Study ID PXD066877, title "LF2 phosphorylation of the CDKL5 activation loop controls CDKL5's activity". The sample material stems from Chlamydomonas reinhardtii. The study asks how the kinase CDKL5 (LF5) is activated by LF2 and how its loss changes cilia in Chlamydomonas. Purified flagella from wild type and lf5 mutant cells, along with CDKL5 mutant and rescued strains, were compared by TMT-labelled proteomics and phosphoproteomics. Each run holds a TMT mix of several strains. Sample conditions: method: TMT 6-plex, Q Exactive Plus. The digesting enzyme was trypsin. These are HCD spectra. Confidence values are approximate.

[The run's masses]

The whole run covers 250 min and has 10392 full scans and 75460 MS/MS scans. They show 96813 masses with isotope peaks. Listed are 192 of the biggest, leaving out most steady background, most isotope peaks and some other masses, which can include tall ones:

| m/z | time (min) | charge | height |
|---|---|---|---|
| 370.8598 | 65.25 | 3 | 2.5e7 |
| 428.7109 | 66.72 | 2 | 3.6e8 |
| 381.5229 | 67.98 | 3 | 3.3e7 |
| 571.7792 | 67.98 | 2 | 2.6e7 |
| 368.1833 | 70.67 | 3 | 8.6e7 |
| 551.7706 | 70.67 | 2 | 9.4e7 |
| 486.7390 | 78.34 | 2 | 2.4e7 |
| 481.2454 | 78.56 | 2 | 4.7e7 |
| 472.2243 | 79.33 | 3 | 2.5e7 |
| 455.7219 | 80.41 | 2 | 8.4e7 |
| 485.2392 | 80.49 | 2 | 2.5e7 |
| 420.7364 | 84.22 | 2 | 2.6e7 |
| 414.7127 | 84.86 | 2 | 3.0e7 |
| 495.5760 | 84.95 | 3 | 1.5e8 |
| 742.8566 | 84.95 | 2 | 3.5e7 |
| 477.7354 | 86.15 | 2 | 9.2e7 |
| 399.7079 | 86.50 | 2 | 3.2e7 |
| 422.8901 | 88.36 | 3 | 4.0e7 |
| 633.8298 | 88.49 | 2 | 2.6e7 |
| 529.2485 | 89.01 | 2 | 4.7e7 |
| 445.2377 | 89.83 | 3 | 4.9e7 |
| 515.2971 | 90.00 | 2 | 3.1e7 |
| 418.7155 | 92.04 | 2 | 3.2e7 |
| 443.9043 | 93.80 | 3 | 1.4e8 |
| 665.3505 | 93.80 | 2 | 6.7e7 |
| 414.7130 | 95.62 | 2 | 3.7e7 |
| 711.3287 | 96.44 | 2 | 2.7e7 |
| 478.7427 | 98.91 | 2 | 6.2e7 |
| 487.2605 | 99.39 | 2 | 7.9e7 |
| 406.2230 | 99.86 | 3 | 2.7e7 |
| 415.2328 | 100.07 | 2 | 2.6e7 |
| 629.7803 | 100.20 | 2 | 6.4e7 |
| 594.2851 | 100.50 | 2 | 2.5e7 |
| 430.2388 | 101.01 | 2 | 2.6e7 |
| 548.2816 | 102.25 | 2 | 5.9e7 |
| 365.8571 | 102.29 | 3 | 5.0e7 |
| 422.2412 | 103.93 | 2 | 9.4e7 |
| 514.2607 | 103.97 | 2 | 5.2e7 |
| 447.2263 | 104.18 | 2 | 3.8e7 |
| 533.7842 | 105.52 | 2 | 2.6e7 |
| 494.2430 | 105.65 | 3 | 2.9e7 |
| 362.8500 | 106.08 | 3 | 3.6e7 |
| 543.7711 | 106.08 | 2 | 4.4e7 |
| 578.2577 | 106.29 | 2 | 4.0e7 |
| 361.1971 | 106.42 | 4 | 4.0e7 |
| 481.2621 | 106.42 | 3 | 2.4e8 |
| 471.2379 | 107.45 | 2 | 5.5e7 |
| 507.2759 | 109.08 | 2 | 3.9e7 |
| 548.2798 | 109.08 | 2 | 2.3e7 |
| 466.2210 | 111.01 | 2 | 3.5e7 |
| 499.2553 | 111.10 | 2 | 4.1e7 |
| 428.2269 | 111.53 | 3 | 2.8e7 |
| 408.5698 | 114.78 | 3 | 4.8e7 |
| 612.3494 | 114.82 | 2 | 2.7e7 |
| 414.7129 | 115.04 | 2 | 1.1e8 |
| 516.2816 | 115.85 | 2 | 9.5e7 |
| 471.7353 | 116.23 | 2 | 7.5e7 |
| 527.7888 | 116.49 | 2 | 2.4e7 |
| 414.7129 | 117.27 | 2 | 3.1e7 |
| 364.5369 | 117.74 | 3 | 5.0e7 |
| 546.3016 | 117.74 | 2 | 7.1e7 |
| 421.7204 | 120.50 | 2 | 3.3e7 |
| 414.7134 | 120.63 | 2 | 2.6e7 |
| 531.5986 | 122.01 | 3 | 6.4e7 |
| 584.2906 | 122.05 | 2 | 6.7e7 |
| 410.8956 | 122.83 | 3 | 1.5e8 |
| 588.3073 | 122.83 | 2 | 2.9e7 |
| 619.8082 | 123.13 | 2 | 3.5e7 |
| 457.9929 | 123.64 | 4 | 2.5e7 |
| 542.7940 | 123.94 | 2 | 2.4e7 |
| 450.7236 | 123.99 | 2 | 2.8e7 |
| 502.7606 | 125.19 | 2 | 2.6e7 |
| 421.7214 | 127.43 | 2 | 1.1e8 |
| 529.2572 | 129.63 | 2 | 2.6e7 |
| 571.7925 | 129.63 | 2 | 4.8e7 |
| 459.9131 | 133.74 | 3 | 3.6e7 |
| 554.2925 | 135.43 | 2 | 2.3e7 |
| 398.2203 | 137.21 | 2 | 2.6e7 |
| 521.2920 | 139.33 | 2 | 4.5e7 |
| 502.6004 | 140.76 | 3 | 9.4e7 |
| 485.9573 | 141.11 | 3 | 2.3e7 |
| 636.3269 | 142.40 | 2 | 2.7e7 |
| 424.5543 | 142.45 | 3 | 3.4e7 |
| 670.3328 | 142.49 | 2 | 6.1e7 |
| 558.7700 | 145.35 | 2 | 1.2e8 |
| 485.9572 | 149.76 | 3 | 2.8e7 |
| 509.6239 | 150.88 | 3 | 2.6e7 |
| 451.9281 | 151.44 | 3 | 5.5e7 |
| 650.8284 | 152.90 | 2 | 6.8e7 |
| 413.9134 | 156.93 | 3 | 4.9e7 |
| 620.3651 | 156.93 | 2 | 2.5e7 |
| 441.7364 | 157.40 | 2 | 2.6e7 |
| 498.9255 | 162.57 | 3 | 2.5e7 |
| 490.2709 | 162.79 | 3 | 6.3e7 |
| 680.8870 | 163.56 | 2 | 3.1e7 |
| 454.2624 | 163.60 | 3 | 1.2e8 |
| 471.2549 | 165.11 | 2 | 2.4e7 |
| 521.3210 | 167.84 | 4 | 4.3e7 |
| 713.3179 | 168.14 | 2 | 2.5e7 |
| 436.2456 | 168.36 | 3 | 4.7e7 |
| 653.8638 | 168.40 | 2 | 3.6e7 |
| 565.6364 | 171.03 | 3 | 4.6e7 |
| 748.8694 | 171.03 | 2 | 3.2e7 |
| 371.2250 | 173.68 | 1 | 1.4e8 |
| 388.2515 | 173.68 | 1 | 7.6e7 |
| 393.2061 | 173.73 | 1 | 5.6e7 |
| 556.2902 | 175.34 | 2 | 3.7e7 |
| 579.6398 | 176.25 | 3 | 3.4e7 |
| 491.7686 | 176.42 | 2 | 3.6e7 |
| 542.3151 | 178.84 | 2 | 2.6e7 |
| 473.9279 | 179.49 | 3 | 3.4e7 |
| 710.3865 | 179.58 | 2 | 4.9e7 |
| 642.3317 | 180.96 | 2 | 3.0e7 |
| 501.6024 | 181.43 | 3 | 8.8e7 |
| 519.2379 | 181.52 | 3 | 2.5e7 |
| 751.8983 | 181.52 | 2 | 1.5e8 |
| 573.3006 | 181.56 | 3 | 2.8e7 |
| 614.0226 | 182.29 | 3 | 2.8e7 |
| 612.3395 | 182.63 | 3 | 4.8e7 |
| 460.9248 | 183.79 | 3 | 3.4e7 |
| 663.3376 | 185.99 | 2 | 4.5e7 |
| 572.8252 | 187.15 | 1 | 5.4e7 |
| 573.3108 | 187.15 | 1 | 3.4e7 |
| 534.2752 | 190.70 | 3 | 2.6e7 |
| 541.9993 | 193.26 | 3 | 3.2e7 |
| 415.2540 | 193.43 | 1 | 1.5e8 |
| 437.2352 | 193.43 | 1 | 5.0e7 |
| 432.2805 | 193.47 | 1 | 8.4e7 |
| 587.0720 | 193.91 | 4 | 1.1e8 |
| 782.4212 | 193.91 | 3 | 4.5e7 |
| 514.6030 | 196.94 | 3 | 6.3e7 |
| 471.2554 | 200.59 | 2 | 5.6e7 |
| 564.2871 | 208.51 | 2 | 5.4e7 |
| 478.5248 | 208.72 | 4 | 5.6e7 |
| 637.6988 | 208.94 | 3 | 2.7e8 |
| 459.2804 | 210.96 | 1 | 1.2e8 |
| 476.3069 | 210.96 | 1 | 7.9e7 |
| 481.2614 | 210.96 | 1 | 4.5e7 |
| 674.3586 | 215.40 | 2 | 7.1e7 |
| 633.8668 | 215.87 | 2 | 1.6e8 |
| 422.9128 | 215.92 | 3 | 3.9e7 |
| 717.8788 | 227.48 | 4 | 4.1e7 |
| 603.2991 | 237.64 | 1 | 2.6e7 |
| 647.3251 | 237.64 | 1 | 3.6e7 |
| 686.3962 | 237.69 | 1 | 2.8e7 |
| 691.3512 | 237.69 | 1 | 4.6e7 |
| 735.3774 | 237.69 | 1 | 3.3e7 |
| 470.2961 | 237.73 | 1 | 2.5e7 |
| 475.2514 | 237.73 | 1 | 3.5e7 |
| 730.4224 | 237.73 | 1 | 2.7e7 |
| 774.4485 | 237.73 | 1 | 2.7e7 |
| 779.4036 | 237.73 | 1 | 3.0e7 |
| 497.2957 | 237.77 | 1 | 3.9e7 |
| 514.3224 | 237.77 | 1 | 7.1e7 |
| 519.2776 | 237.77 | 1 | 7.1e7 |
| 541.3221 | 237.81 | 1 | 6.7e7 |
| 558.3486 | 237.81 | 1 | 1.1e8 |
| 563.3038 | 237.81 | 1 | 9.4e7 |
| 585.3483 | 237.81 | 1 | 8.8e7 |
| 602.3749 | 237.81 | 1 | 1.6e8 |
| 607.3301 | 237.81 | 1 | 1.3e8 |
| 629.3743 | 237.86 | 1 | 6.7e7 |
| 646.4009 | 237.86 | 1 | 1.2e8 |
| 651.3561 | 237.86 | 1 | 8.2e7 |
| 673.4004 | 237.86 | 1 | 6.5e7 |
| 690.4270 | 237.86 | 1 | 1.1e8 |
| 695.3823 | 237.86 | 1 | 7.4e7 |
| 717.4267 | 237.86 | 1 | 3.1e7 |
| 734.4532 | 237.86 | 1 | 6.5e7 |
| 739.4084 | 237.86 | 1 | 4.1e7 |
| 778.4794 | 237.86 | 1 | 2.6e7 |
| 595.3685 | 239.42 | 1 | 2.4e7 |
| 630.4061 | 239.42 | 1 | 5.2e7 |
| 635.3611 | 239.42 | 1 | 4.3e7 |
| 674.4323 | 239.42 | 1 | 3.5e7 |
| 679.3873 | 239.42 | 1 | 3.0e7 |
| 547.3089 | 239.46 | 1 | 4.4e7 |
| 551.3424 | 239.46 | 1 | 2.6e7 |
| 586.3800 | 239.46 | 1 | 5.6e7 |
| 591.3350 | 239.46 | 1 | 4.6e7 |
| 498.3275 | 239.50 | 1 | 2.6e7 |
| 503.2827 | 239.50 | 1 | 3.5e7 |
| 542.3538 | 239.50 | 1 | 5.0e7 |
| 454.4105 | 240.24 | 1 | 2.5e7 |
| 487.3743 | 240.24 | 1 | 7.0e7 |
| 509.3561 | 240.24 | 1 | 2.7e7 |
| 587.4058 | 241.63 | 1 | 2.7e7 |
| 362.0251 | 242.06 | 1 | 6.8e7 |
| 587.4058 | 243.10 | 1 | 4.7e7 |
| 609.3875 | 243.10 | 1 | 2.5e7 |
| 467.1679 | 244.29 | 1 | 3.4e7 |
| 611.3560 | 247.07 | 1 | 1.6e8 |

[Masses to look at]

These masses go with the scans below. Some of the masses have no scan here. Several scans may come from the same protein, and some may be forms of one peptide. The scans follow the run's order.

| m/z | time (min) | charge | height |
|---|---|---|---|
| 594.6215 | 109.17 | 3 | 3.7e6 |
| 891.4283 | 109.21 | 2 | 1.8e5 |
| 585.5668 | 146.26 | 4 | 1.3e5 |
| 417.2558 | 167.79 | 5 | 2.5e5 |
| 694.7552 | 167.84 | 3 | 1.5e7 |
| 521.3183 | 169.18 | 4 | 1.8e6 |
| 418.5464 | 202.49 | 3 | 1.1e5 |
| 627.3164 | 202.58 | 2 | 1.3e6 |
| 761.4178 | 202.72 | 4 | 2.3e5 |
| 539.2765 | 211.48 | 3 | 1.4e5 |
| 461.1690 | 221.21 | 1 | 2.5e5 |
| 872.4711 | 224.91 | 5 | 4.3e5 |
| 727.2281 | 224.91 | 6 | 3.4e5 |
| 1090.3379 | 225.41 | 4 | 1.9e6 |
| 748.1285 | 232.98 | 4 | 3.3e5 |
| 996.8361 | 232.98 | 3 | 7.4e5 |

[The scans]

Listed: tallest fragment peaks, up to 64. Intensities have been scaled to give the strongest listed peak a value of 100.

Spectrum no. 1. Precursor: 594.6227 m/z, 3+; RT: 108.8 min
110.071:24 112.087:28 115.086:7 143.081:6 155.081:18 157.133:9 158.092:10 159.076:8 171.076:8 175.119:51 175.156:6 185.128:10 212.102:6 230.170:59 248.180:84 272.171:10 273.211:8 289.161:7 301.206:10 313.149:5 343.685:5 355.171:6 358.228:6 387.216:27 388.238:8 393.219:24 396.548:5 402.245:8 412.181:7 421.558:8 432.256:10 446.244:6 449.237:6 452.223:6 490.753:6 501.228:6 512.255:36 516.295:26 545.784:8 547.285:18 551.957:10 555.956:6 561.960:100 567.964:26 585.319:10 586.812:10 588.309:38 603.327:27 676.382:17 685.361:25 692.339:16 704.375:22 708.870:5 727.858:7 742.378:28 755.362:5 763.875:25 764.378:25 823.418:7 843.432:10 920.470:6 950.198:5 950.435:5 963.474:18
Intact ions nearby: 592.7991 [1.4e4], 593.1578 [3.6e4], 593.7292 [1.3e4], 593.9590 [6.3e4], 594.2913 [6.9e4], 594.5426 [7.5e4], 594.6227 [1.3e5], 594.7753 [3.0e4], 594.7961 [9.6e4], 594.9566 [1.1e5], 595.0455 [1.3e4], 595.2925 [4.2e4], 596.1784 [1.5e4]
Hits:
1. [TMT6plex]-ASAGSTPTGGRPGS[Phospho]GGR: confident
From: Uncharacterized protein (CHLRE_03g170900v5, A0A2K3DX21)
Fragment annotation: imm. R-NH3 (112.09), y1-NH3 (158.09), y1 (175.12), whole tag (230.17), a1 (273.21), y3 (289.16), b1 (301.21), internal PTGG (313.15), b2 (388.24), y8²⁺ (412.18), y11-H3PO4²⁺ (490.75), y6-H3PO4 (512.26), b4 (516.30), prec-H3PO4³⁺ (561.96), b5-H2O (585.32), b11²⁺ (586.81), b5 (603.33), a6 (676.38), y16-H3PO4²⁺ (692.34), b6 (704.38)

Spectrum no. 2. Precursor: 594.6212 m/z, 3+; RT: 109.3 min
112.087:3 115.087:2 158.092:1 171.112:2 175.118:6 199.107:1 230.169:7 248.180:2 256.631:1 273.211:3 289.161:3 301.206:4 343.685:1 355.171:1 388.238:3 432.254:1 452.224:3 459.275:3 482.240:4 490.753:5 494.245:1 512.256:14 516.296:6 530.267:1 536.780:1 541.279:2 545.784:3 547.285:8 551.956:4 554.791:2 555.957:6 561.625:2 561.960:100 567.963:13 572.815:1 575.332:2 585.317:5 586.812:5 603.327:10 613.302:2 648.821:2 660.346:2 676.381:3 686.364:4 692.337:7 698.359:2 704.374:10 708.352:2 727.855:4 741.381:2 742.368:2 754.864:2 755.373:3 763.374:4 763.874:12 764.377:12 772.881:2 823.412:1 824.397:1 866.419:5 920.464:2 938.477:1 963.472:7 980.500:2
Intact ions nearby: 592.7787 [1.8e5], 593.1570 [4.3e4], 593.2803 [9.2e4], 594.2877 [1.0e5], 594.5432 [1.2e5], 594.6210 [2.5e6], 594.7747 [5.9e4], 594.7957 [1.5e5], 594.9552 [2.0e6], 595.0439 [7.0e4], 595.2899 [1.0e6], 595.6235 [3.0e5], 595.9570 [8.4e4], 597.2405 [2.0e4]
The same precursor as scan 1. The peaks in common include that scan's b1, b2, b4, b5, b6, b11²⁺, y1 and y3.
Hits:
1. [TMT6plex]-ASAGSTPTGGRPGS[Phospho]GGR: confident
From: Uncharacterized protein (CHLRE_03g170900v5, A0A2K3DX21)
Fragment annotation: imm. R-NH3 (112.09), y1-NH3 (158.09), internal TP-CO (171.11), y1 (175.12), internal TP (199.11), whole tag (230.17), y6-H3PO4²⁺ (256.63), a1 (273.21), y3 (289.16), b1 (301.21), b2 (388.24), b3 (459.28), y11-H3PO4²⁺ (490.75), y6-H3PO4 (512.26), b4 (516.30), y12-H3PO4²⁺ (541.28), prec-H3PO4³⁺ (561.96), a5 (575.33), b5-H2O (585.32), b11²⁺ (586.81), b5 (603.33), y14-H3PO4²⁺ (613.30), y15-H3PO4²⁺ (648.82), a6 (676.38), b6-H2O (686.36), y16-H3PO4²⁺ (692.34), b14-H3PO4²⁺ (698.36), b6 (704.37), y11-H3PO4 (980.50)

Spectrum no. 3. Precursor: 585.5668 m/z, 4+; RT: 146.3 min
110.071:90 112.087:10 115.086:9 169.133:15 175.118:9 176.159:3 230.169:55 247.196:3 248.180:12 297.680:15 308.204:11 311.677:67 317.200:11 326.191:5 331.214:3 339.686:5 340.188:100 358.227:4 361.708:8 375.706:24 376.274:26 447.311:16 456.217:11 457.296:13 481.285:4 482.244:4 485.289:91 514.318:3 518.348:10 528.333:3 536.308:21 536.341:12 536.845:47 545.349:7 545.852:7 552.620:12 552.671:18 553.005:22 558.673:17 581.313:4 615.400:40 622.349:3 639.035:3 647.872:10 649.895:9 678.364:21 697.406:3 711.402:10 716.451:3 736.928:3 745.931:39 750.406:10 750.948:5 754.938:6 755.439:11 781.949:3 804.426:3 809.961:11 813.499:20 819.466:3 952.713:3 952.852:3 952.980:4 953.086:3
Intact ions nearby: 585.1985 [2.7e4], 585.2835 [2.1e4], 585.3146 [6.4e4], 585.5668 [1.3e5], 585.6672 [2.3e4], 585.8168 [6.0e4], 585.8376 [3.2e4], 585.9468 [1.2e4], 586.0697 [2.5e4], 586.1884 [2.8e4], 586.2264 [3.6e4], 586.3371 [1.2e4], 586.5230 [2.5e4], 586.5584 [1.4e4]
Hits: not identified

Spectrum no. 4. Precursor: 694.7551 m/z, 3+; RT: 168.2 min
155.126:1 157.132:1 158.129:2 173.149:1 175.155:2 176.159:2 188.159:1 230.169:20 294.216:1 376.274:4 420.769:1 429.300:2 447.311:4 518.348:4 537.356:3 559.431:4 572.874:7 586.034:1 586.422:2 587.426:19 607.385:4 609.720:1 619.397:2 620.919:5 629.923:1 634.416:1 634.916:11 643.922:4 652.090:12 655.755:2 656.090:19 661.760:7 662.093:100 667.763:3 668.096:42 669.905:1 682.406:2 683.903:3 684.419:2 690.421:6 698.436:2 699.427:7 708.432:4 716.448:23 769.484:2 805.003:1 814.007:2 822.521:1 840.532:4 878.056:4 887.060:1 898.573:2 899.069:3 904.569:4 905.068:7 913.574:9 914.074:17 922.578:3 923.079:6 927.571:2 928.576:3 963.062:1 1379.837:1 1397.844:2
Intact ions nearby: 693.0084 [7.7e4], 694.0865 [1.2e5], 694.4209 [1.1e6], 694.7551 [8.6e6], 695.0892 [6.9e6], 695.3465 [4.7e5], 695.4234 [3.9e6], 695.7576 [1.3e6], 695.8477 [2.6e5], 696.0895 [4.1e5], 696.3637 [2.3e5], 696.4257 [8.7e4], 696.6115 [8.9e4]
Hits:
1. [TMT6plex]-K[TMT6plex]PSS[Phospho]AK[TMT6plex]PTAAK[TMT6plex]: fairly confident
2. [TMT6plex]-K[TMT6plex]PS[Phospho]SAK[TMT6plex]PTAAK[TMT6plex]: doubtful
Positional isomers that this scan does not fully resolve.
From: PF6 protein (CHLRE_10g434400v5, Q9ATK5)
Fragment annotation for the first candidate: whole tag (230.17), b1²⁺ (294.22), y1 (376.27), b4-H3PO4²⁺ (420.77), y2-H2O (429.30), y2 (447.31), y3 (518.35), y6²⁺ (537.36), a1 (559.43), y7²⁺ (572.87), b1 (587.43), y8-H3PO4²⁺ (607.39), y4 (619.40), b6-H3PO4²⁺ (634.92), prec-H3PO4³⁺ (662.09), b6²⁺ (683.90), y5-H2O (698.44), y5-NH3 (699.43), y5 (716.45), b9-H3PO4²⁺ (769.48), b10-H3PO4²⁺ (805.00), b4-H3PO4 (840.53), y10-H3PO4 (1397.84)

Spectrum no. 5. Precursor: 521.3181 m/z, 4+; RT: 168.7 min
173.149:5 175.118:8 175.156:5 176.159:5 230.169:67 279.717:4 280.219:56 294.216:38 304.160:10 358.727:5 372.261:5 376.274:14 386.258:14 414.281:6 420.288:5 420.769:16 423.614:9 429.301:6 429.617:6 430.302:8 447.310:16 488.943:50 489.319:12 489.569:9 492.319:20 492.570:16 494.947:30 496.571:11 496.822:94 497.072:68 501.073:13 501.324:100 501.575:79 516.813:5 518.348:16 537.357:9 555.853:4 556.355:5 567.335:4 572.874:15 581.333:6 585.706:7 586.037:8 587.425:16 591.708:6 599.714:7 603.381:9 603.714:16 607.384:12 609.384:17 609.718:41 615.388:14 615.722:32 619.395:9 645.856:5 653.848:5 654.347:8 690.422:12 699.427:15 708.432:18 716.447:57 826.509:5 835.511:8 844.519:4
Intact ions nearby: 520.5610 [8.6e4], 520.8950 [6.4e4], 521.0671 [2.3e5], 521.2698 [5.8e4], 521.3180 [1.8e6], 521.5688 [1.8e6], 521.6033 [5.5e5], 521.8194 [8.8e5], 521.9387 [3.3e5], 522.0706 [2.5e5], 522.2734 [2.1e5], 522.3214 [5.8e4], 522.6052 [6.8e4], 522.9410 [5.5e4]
The same neutral mass as scan 4, at another charge. Recurring here: that scan's b1²⁺, y1, y2, y3, y4, y5, y6²⁺ and y7²⁺.
Hits:
1. [TMT6plex]-K[TMT6plex]PSS[Phospho]AK[TMT6plex]PTAAK[TMT6plex]: fairly confident
From: PF6 protein (CHLRE_10g434400v5, Q9ATK5)
Fragment annotation: whole tag (230.17), b1²⁺ (294.22), y5²⁺ (358.73), y1 (376.27), b3²⁺ (386.26), b4-H3PO4²⁺ (420.77), y2-H2O (429.30), y2 (447.31), prec-H3PO4⁴⁺ (496.82), prec-H3PO4⁴⁺ M+1 (497.07), y3-NH3 (501.32), prec-H2O⁴⁺ (516.81), y3 (518.35), y6²⁺ (537.36), y7²⁺ (572.87), b1 (587.43), y8-H3PO4²⁺ (607.38), y4 (619.40), y5-NH3 (699.43), y5 (716.45)

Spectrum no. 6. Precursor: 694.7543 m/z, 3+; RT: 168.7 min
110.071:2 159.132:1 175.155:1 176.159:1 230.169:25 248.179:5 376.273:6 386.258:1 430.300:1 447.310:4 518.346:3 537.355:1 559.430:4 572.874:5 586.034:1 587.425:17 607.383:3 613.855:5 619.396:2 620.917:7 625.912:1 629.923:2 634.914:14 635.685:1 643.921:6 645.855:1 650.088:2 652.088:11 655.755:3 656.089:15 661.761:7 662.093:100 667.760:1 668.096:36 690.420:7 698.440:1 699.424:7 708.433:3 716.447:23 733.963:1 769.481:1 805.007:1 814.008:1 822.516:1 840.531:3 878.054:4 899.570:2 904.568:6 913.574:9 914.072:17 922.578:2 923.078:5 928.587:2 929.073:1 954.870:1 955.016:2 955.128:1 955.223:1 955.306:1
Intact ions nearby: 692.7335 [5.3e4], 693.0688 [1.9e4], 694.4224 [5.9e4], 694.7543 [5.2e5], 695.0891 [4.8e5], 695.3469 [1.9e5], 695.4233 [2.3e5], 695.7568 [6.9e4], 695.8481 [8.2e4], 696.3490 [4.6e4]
Same neutral mass as scan 5, in a different charge state and at about the same time. Shared peaks include that scan's b3²⁺, y1, y2, y3, y4, y5, y6²⁺ and y7²⁺.
Hits:
1. [TMT6plex]-K[TMT6plex]PSS[Phospho]AK[TMT6plex]PTAAK[TMT6plex]: fairly confident
From: PF6 protein (CHLRE_10g434400v5, Q9ATK5)
Fragment annotation: whole tag (230.17), y1 (376.27), b3²⁺ (386.26), y2 (447.31), y3 (518.35), y6²⁺ (537.36), a1 (559.43), y7²⁺ (572.87), b1 (587.43), y8-H3PO4²⁺ (607.38), y4 (619.40), b6-H3PO4²⁺ (634.91), prec-H3PO4³⁺ (662.09), y5-H2O (698.44), y5-NH3 (699.42), y5 (716.45), b8-H3PO4²⁺ (733.96), b9-H3PO4²⁺ (769.48), b10-H3PO4²⁺ (805.01), b4-H3PO4 (840.53)

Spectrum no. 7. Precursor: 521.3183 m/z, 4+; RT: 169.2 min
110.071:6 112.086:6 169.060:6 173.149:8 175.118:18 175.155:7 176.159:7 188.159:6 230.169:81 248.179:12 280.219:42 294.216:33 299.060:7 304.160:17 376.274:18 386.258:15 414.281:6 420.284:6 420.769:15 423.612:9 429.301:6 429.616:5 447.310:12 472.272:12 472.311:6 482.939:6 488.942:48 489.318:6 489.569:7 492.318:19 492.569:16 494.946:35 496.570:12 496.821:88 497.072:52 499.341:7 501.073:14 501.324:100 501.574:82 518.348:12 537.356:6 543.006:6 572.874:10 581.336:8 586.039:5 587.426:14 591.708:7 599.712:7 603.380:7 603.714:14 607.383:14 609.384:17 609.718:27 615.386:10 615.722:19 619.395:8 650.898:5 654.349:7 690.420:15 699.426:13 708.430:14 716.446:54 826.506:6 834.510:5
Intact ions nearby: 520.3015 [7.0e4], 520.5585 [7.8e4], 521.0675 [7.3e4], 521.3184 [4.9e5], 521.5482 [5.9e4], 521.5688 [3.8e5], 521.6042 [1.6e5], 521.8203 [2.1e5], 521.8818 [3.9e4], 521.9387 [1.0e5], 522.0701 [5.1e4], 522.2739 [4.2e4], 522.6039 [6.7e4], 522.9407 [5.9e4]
The same neutral mass as scan 4, in a different charge state. Shared peaks include that scan's b1²⁺, y1, y2, y3, y4, y5, y6²⁺ and y7²⁺.
Hits:
1. [TMT6plex]-K[TMT6plex]PSS[Phospho]AK[TMT6plex]PTAAK[TMT6plex]: fairly confident
From: PF6 protein (CHLRE_10g434400v5, Q9ATK5)
Fragment annotation: whole tag (230.17), b1²⁺ (294.22), y1 (376.27), b3²⁺ (386.26), b4-H3PO4²⁺ (420.77), y2-H2O (429.30), y2 (447.31), prec-H3PO4⁴⁺ (496.82), prec-H3PO4⁴⁺ M+1 (497.07), y3-NH3 (501.32), y3 (518.35), y6²⁺ (537.36), y7²⁺ (572.87), b1 (587.43), y8-H3PO4²⁺ (607.38), y4 (619.40), y9-H3PO4²⁺ (650.90), y5-NH3 (699.43), y5 (716.45)

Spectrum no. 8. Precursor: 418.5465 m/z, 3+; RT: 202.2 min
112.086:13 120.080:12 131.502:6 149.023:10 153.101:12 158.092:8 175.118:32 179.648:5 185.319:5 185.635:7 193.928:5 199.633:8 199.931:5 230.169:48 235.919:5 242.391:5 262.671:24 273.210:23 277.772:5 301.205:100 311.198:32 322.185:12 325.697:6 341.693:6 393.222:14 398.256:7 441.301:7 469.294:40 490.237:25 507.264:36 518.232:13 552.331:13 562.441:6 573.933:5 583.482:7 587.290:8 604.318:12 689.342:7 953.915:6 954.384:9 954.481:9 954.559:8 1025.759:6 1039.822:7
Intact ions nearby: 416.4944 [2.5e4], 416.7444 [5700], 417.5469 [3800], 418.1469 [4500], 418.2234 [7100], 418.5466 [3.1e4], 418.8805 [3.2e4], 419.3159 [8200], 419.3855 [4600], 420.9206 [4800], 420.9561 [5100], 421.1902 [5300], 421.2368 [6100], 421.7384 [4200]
Hits:
1. [TMT6plex]-APAT[Phospho]PNAFR: confident
From: PF6 protein (CHLRE_10g434400v5, Q9ATK5)
Fragment annotation: imm. R-NH3 (112.09), imm. F (120.08), y1-NH3 (158.09), y1 (175.12), whole tag (230.17), a1 (273.21), b1 (301.21), y2 (322.19), y3 (393.22), b2 (398.26), a3 (441.30), b3 (469.29), y4-NH3 (490.24), y4 (507.26), b4-H3PO4 (552.33), y5-NH3 (587.29), y5 (604.32)

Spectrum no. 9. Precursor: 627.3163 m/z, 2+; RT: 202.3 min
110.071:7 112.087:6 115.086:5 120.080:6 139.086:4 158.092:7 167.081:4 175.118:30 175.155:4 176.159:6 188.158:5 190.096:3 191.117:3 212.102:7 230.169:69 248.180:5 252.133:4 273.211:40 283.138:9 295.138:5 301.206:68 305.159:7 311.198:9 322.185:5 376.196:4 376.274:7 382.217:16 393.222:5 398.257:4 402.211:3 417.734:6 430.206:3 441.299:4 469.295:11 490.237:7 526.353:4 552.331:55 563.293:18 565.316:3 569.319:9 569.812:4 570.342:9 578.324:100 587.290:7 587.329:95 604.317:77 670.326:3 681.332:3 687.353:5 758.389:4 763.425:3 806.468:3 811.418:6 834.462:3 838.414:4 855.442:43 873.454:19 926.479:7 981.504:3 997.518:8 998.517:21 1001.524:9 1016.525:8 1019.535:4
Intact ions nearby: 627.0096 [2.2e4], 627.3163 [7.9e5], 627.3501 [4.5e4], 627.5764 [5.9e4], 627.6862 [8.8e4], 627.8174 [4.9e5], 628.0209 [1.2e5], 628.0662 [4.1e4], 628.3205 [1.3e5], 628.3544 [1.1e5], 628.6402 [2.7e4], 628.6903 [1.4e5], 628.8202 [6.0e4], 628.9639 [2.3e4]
Same neutral mass as scan 8, in a different charge state and at about the same time. Recurring here: scan 8's b1, b2, b3, y1, y2, y3 and y5.
Hits:
1. [TMT6plex]-APAT[Phospho]PNAFR: confident
From: PF6 protein (CHLRE_10g434400v5, Q9ATK5)
Fragment annotation: imm. R-NH3 (112.09), imm. F (120.08), y1-NH3 (158.09), y1 (175.12), internal PN (212.10), whole tag (230.17), a1 (273.21), internal PNA (283.14), b1 (301.21), y2-NH3 (305.16), y2 (322.19), y3-NH3 (376.20), y3 (393.22), b2 (398.26), internal PNAF (430.21), a3 (441.30), b3 (469.30), y4-NH3 (490.24), b4-H3PO4 (552.33), prec-H3PO4²⁺ (578.32), y5-NH3 (587.29), y5 (604.32), y6-H3PO4 (687.35), y7-H3PO4 (758.39), b6-H3PO4 (763.43), b7-H3PO4 (834.46), y8-H3PO4 (855.44)

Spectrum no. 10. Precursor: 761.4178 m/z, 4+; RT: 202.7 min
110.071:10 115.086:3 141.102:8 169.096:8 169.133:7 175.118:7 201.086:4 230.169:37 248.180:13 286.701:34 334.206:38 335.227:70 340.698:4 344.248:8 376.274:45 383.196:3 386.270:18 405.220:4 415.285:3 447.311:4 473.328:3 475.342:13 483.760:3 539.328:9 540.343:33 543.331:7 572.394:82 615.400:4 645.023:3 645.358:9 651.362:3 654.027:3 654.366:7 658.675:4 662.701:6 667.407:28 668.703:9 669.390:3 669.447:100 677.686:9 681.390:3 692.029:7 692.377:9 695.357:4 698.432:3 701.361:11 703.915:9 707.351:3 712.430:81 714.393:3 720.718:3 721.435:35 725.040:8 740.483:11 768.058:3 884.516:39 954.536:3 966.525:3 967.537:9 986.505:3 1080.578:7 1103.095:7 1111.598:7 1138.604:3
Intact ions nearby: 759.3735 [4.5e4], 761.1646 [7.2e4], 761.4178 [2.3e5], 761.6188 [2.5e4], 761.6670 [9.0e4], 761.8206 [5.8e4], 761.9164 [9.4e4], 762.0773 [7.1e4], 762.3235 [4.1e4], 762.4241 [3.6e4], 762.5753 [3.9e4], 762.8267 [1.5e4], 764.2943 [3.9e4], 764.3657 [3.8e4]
Hits: no peptide assigned

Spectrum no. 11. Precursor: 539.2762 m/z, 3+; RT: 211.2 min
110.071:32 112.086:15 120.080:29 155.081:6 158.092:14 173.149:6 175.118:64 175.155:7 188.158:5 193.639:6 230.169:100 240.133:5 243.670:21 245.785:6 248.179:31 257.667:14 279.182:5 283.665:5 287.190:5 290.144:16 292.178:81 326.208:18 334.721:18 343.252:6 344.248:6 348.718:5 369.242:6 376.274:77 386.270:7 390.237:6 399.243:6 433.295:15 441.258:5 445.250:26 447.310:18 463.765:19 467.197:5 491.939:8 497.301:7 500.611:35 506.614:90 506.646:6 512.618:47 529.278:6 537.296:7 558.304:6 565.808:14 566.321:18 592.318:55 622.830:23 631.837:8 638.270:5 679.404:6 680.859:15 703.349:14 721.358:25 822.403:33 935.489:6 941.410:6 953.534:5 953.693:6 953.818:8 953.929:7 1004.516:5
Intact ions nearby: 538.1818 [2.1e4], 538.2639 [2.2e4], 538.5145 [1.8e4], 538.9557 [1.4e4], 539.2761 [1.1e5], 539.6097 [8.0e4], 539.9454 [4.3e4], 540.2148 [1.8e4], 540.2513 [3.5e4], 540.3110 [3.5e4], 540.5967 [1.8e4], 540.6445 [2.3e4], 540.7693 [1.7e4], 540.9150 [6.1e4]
Hits:
1. [TMT6plex]-RQS[Phospho]LTEFGNVR: confident
From: Uncharacterized protein (CHLRE_05g247350v5, A0A2K3DS29)
Fragment annotation: imm. R-NH3 (112.09), imm. F (120.08), y1-NH3 (158.09), y1 (175.12), b1²⁺ (193.64), whole tag (230.17), b2²⁺ (257.67), b3-H3PO4²⁺ (292.18), b4-H3PO4²⁺ (348.72), b1 (386.27), b5-H3PO4²⁺ (399.24), y4 (445.25), b6-H3PO4²⁺ (463.77), b2-NH3 (497.30), prec-H3PO4³⁺ (506.61), b7-H3PO4²⁺ (537.30), b8-H3PO4²⁺ (565.81), y5 (592.32), b9-H3PO4²⁺ (622.83), y6-H2O (703.35), y6 (721.36), y7 (822.40), y8 (935.49), y9-H3PO4 (1004.52)

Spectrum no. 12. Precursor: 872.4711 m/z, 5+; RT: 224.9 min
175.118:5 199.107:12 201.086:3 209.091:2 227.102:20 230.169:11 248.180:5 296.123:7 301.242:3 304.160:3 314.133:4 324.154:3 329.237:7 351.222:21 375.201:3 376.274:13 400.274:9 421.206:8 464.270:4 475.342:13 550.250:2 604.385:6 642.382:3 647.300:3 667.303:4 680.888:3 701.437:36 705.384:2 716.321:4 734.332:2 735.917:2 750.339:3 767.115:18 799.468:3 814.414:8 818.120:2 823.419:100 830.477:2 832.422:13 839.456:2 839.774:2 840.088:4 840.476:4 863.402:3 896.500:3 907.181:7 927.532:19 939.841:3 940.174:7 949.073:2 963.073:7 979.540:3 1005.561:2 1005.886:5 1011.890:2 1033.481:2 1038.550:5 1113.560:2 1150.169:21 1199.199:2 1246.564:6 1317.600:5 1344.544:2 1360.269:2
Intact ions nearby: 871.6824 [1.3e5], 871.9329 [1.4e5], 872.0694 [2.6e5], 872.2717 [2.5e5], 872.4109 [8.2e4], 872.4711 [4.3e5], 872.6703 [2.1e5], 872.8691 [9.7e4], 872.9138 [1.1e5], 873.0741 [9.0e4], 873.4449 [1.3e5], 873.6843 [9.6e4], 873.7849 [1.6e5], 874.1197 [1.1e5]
Hits:
1. [TMT6plex]-LREPDEGSK[TMT6plex]PK[TMT6plex]PPPT[Phospho]PPPEPESVAEPEPEVK[TMT6plex] as its M+2 isotope: fairly confident
From: PF6 protein (CHLRE_10g434400v5, Q9ATK5)
Fragment annotation: whole tag (230.17), internal PES-H2O (296.12), internal PES (314.13), internal PPE (324.15), y4²⁺ (351.22), y1 (376.27), internal PPPE (421.21), y6²⁺ (464.27), y2 (475.34), internal PPEPE (550.25), y3 (604.39), b11³⁺ (642.38), internal PPPEPE (647.30), y4 (701.44), b9²⁺ (735.92), y5 (830.48), b5 (840.48), y6 (927.53), b19³⁺ (939.84), b19³⁺ M+1 (940.17), b11²⁺ (963.07), b8 (1113.56), b15-H3PO4²⁺ (1150.17), b19-H3PO4²⁺ (1360.27)

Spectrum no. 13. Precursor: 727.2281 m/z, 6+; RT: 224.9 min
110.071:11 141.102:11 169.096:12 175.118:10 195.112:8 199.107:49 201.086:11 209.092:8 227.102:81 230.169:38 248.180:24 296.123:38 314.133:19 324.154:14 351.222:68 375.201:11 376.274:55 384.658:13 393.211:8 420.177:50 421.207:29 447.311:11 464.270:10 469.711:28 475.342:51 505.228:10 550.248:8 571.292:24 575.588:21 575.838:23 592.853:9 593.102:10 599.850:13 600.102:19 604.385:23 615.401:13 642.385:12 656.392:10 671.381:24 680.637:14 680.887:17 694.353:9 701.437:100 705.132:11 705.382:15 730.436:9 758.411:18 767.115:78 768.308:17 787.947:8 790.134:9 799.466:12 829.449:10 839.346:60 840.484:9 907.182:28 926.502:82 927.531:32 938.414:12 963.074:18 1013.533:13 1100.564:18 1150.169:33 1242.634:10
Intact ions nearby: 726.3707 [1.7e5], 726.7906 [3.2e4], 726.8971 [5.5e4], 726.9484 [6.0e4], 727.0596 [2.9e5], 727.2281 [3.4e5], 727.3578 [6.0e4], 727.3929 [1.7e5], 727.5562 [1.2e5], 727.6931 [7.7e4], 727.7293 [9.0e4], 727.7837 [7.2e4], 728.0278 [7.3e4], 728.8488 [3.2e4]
Hits:
1. [TMT6plex]-LREPDEGSK[TMT6plex]PK[TMT6plex]PPPT[Phospho]PPPEPESVAEPEPEVK[TMT6plex] as its M+2 isotope: leaning
2. [TMT6plex]-LREPDEGS[Phospho]K[TMT6plex]PK[TMT6plex]PPPTPPPEPESVAEPEPEVK[TMT6plex] as its M+2 isotope: doubtful
3. [TMT6plex]-LREPDEGSK[TMT6plex]PK[TMT6plex]PPPTPPPEPES[Phospho]VAEPEPEVK[TMT6plex] as its M+2 isotope: doubtful
Positional isomers that this scan does not fully resolve.
From: PF6 protein (CHLRE_10g434400v5, Q9ATK5)
Fragment annotation for the first candidate: whole tag (230.17), internal PES-H2O (296.12), internal PES (314.13), internal PPE (324.15), y4²⁺ (351.22), y1 (376.27), internal PPPE (421.21), y6²⁺ (464.27), y2 (475.34), internal PPEPE (550.25), y3 (604.39), b11³⁺ (642.39), y4 (701.44), y6 (927.53), b11²⁺ (963.07), b15-H3PO4²⁺ (1150.17)

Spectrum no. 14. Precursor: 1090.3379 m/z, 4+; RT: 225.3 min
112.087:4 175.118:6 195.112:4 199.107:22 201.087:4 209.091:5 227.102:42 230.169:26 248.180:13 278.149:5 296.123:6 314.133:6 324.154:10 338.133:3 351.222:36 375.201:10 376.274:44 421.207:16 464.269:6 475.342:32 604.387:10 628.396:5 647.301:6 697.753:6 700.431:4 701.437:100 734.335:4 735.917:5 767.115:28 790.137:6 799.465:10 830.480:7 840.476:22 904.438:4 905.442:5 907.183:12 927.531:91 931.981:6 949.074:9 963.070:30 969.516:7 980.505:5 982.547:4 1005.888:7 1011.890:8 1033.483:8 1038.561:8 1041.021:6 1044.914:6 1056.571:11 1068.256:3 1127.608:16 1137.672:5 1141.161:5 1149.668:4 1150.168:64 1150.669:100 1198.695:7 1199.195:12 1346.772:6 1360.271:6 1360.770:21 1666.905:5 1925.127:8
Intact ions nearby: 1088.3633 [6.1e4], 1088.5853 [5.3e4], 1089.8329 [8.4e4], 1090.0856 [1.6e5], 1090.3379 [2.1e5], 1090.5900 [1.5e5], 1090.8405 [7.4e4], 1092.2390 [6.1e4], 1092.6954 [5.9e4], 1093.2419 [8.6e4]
Hits:
1. [TMT6plex]-LREPDEGSK[TMT6plex]PK[TMT6plex]PPPT[Phospho]PPPEPESVAEPEPEVK[TMT6plex] as its M+2 isotope: confident
From: PF6 protein (CHLRE_10g434400v5, Q9ATK5)
Fragment annotation: imm. R-NH3 (112.09), internal PP (195.11), internal EP-CO (199.11), internal AE (201.09), internal EP-H2O (209.09), internal EP (227.10), whole tag (230.17), internal PES-H2O (296.12), internal PES (314.13), internal PPE (324.15), y4²⁺ (351.22), y1 (376.27), internal PPPE (421.21), y6²⁺ (464.27), y2 (475.34), y3 (604.39), b3 (628.40), internal PPPEPE (647.30), y4 (701.44), b9²⁺ (735.92), y5 (830.48), b5 (840.48), y6 (927.53), y15²⁺ (931.98), b11²⁺ (963.07), b6 (969.52), y16²⁺ (980.51), y7-H2O (1038.56), y7 (1056.57), y8 (1127.61), b15-H3PO4²⁺ (1150.17), b15-H3PO4²⁺ M+1 (1150.67), b16-H3PO4²⁺ (1198.70), b16-H3PO4²⁺ M+1 (1199.20), b19-H3PO4²⁺ (1360.27), b19-H3PO4²⁺ M+1 (1360.77), b11 (1925.13)

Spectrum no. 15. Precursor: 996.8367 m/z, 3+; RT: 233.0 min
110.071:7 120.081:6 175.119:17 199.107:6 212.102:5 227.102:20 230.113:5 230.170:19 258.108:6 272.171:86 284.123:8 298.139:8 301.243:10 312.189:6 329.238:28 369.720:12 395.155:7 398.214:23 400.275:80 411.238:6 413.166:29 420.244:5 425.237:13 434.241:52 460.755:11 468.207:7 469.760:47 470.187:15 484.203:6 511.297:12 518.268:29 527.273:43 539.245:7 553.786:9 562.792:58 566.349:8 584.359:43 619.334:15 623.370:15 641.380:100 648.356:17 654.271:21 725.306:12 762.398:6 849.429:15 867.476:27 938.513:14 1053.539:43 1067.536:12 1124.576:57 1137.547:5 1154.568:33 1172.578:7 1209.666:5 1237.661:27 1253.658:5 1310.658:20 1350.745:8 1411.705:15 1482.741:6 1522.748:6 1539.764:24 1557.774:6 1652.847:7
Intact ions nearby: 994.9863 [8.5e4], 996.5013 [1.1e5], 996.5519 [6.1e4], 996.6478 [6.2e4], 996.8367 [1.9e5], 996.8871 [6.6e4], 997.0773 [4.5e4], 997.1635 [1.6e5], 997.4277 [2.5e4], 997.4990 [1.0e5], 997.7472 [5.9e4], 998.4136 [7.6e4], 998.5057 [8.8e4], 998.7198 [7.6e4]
Hits:
1. [TMT6plex]-VAPSGPEADALLGATGVSAFSNHLGS[Phospho]PR as its M+1 isotope: confident
From: Central apparatus associated protein C1a-86 (CHLRE_02g112100v5, Q45QX3)
Fragment annotation: imm. H (110.07), imm. F (120.08), y1 (175.12), internal PE-CO (199.11), internal GAT-H2O (212.10), internal PE (227.10), internal GAT (230.11), whole tag (230.17), internal ADA (258.11), y2 (272.17), internal GPE (284.12), internal PEA (298.14), a1 (301.24), b1 (329.24), y4-H3PO4 (398.21), b2 (400.28), internal PEAD (413.17), internal PSGPE (468.21), internal PEADA (484.20), y5-H3PO4 (511.30), internal PSGPEA (539.25), b4-H2O (566.35), b4 (584.36), b5-H2O (623.37), b5 (641.38), y6-H3PO4 (648.36), y7-H3PO4 (762.40), y8-H3PO4 (849.43), b7 (867.48), b8 (938.51), b9 (1053.54), y10-H3PO4 (1067.54), b10 (1124.58), y11-H3PO4 (1154.57), a11 (1209.67), b11 (1237.66), y13-H3PO4 (1310.66), b12 (1350.75), y14-H3PO4 (1411.71), y15-H3PO4 (1482.74), y16-H3PO4 (1539.76), y17-H3PO4 (1652.85)

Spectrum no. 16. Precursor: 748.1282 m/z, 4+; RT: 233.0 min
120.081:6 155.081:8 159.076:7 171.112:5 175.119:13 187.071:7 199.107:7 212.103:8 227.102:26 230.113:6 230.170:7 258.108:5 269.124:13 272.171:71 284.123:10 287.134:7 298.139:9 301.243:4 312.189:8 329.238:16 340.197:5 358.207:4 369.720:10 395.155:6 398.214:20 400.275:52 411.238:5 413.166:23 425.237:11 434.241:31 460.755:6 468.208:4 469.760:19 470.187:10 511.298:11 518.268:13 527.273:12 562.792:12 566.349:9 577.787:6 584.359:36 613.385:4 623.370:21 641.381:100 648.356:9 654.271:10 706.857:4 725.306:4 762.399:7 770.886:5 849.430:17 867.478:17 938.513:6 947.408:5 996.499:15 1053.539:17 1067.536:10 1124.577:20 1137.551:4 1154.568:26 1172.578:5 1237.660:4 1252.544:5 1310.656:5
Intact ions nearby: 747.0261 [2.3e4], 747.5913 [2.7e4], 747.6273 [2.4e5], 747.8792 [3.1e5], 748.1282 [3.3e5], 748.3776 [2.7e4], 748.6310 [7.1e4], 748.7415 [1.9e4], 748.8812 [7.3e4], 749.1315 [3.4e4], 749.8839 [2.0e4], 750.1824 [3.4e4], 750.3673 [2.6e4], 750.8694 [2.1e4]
Hits:
1. [TMT6plex]-VAPSGPEADALLGATGVSAFSNHLGS[Phospho]PR as its M+2 isotope: confident
From: Central apparatus associated protein C1a-86 (CHLRE_02g112100v5, Q45QX3)
Fragment annotation: imm. F (120.08), internal GP (155.08), internal TG (159.08), internal LG (171.11), y1 (175.12), internal AD (187.07), internal PE-CO (199.11), internal GAT-H2O (212.10), internal PE (227.10), internal GAT (230.11), whole tag (230.17), internal ADA (258.11), y2 (272.17), internal GPE (284.12), internal GATG (287.13), internal PEA (298.14), a1 (301.24), b1 (329.24), y4-H3PO4 (398.21), b2 (400.28), internal PEAD (413.17), internal PSGPE (468.21), y5-H3PO4 (511.30), b4-H2O (566.35), y11-H3PO4²⁺ (577.79), b4 (584.36), a5 (613.39), b5-H2O (623.37), b5 (641.38), y6-H3PO4 (648.36), y7-H3PO4 (762.40), y8-H3PO4 (849.43), b7 (867.48), b8 (938.51), y8 (947.41), y9-H3PO4 (996.50), b9 (1053.54), y10-H3PO4 (1067.54), b10 (1124.58), y11-H3PO4 (1154.57), b11 (1237.66), y11 (1252.54), y13-H3PO4 (1310.66)

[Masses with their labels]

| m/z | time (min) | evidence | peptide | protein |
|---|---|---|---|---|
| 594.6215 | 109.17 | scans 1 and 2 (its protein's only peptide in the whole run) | [TMT6plex]-ASAGSTPTGGRPGS[Phospho]GGR | Uncharacterized protein (A0A2K3DX21) (rests on one peptide) |
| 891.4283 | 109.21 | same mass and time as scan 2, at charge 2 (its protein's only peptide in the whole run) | [TMT6plex]-ASAGSTPTGGRPGS[Phospho]GGR | Uncharacterized protein (A0A2K3DX21) (rests on one peptide) |
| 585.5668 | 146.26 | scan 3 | unassigned | - |
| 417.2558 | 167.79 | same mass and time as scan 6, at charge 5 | [TMT6plex]-K[TMT6plex]PSS[Phospho]AK[TMT6plex]PTAAK[TMT6plex] | PF6 protein (Q9ATK5) |
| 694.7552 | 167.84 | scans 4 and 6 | [TMT6plex]-K[TMT6plex]PSS[Phospho]AK[TMT6plex]PTAAK[TMT6plex] | PF6 protein (Q9ATK5) |
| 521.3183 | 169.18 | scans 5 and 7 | [TMT6plex]-K[TMT6plex]PSS[Phospho]AK[TMT6plex]PTAAK[TMT6plex] | PF6 protein (Q9ATK5) |
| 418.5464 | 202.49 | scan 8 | [TMT6plex]-APAT[Phospho]PNAFR | PF6 protein (Q9ATK5) |
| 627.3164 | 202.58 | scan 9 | [TMT6plex]-APAT[Phospho]PNAFR | PF6 protein (Q9ATK5) |
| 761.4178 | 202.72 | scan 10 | unassigned | - |
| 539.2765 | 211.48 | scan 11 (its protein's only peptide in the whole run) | [TMT6plex]-RQS[Phospho]LTEFGNVR | Uncharacterized protein (A0A2K3DS29) (rests on one peptide) |
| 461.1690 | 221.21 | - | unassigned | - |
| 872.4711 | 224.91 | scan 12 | [TMT6plex]-LREPDEGSK[TMT6plex]PK[TMT6plex]PPPT[Phospho]PPPEPESVAEPEPEVK[TMT6plex] as its M+2 isotope | PF6 protein (Q9ATK5) |
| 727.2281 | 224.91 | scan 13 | [TMT6plex]-LREPDEGSK[TMT6plex]PK[TMT6plex]PPPT[Phospho]PPPEPESVAEPEPEVK[TMT6plex] as its M+2 isotope (site uncertain) | PF6 protein (Q9ATK5) |
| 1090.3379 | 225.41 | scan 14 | [TMT6plex]-LREPDEGSK[TMT6plex]PK[TMT6plex]PPPT[Phospho]PPPEPESVAEPEPEVK[TMT6plex] as its M+2 isotope | PF6 protein (Q9ATK5) |
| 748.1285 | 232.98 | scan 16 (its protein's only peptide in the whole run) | [TMT6plex]-VAPSGPEADALLGATGVSAFSNHLGS[Phospho]PR as its M+2 isotope | Central apparatus associated protein C1a-86 (Q45QX3) (rests on one peptide) |
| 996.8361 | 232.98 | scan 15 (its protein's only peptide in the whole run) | [TMT6plex]-VAPSGPEADALLGATGVSAFSNHLGS[Phospho]PR as its M+1 isotope | Central apparatus associated protein C1a-86 (Q45QX3) (rests on one peptide) |

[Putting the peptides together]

- Scans 4, 5, 6, 7, 8, 9, 12, 13 and 14: 3 peptides of PF6 protein (CHLRE_10g434400v5, Q9ATK5). These scans cover residues 361-371, 1128-1136 and 1194-1224 of its 2301 residues.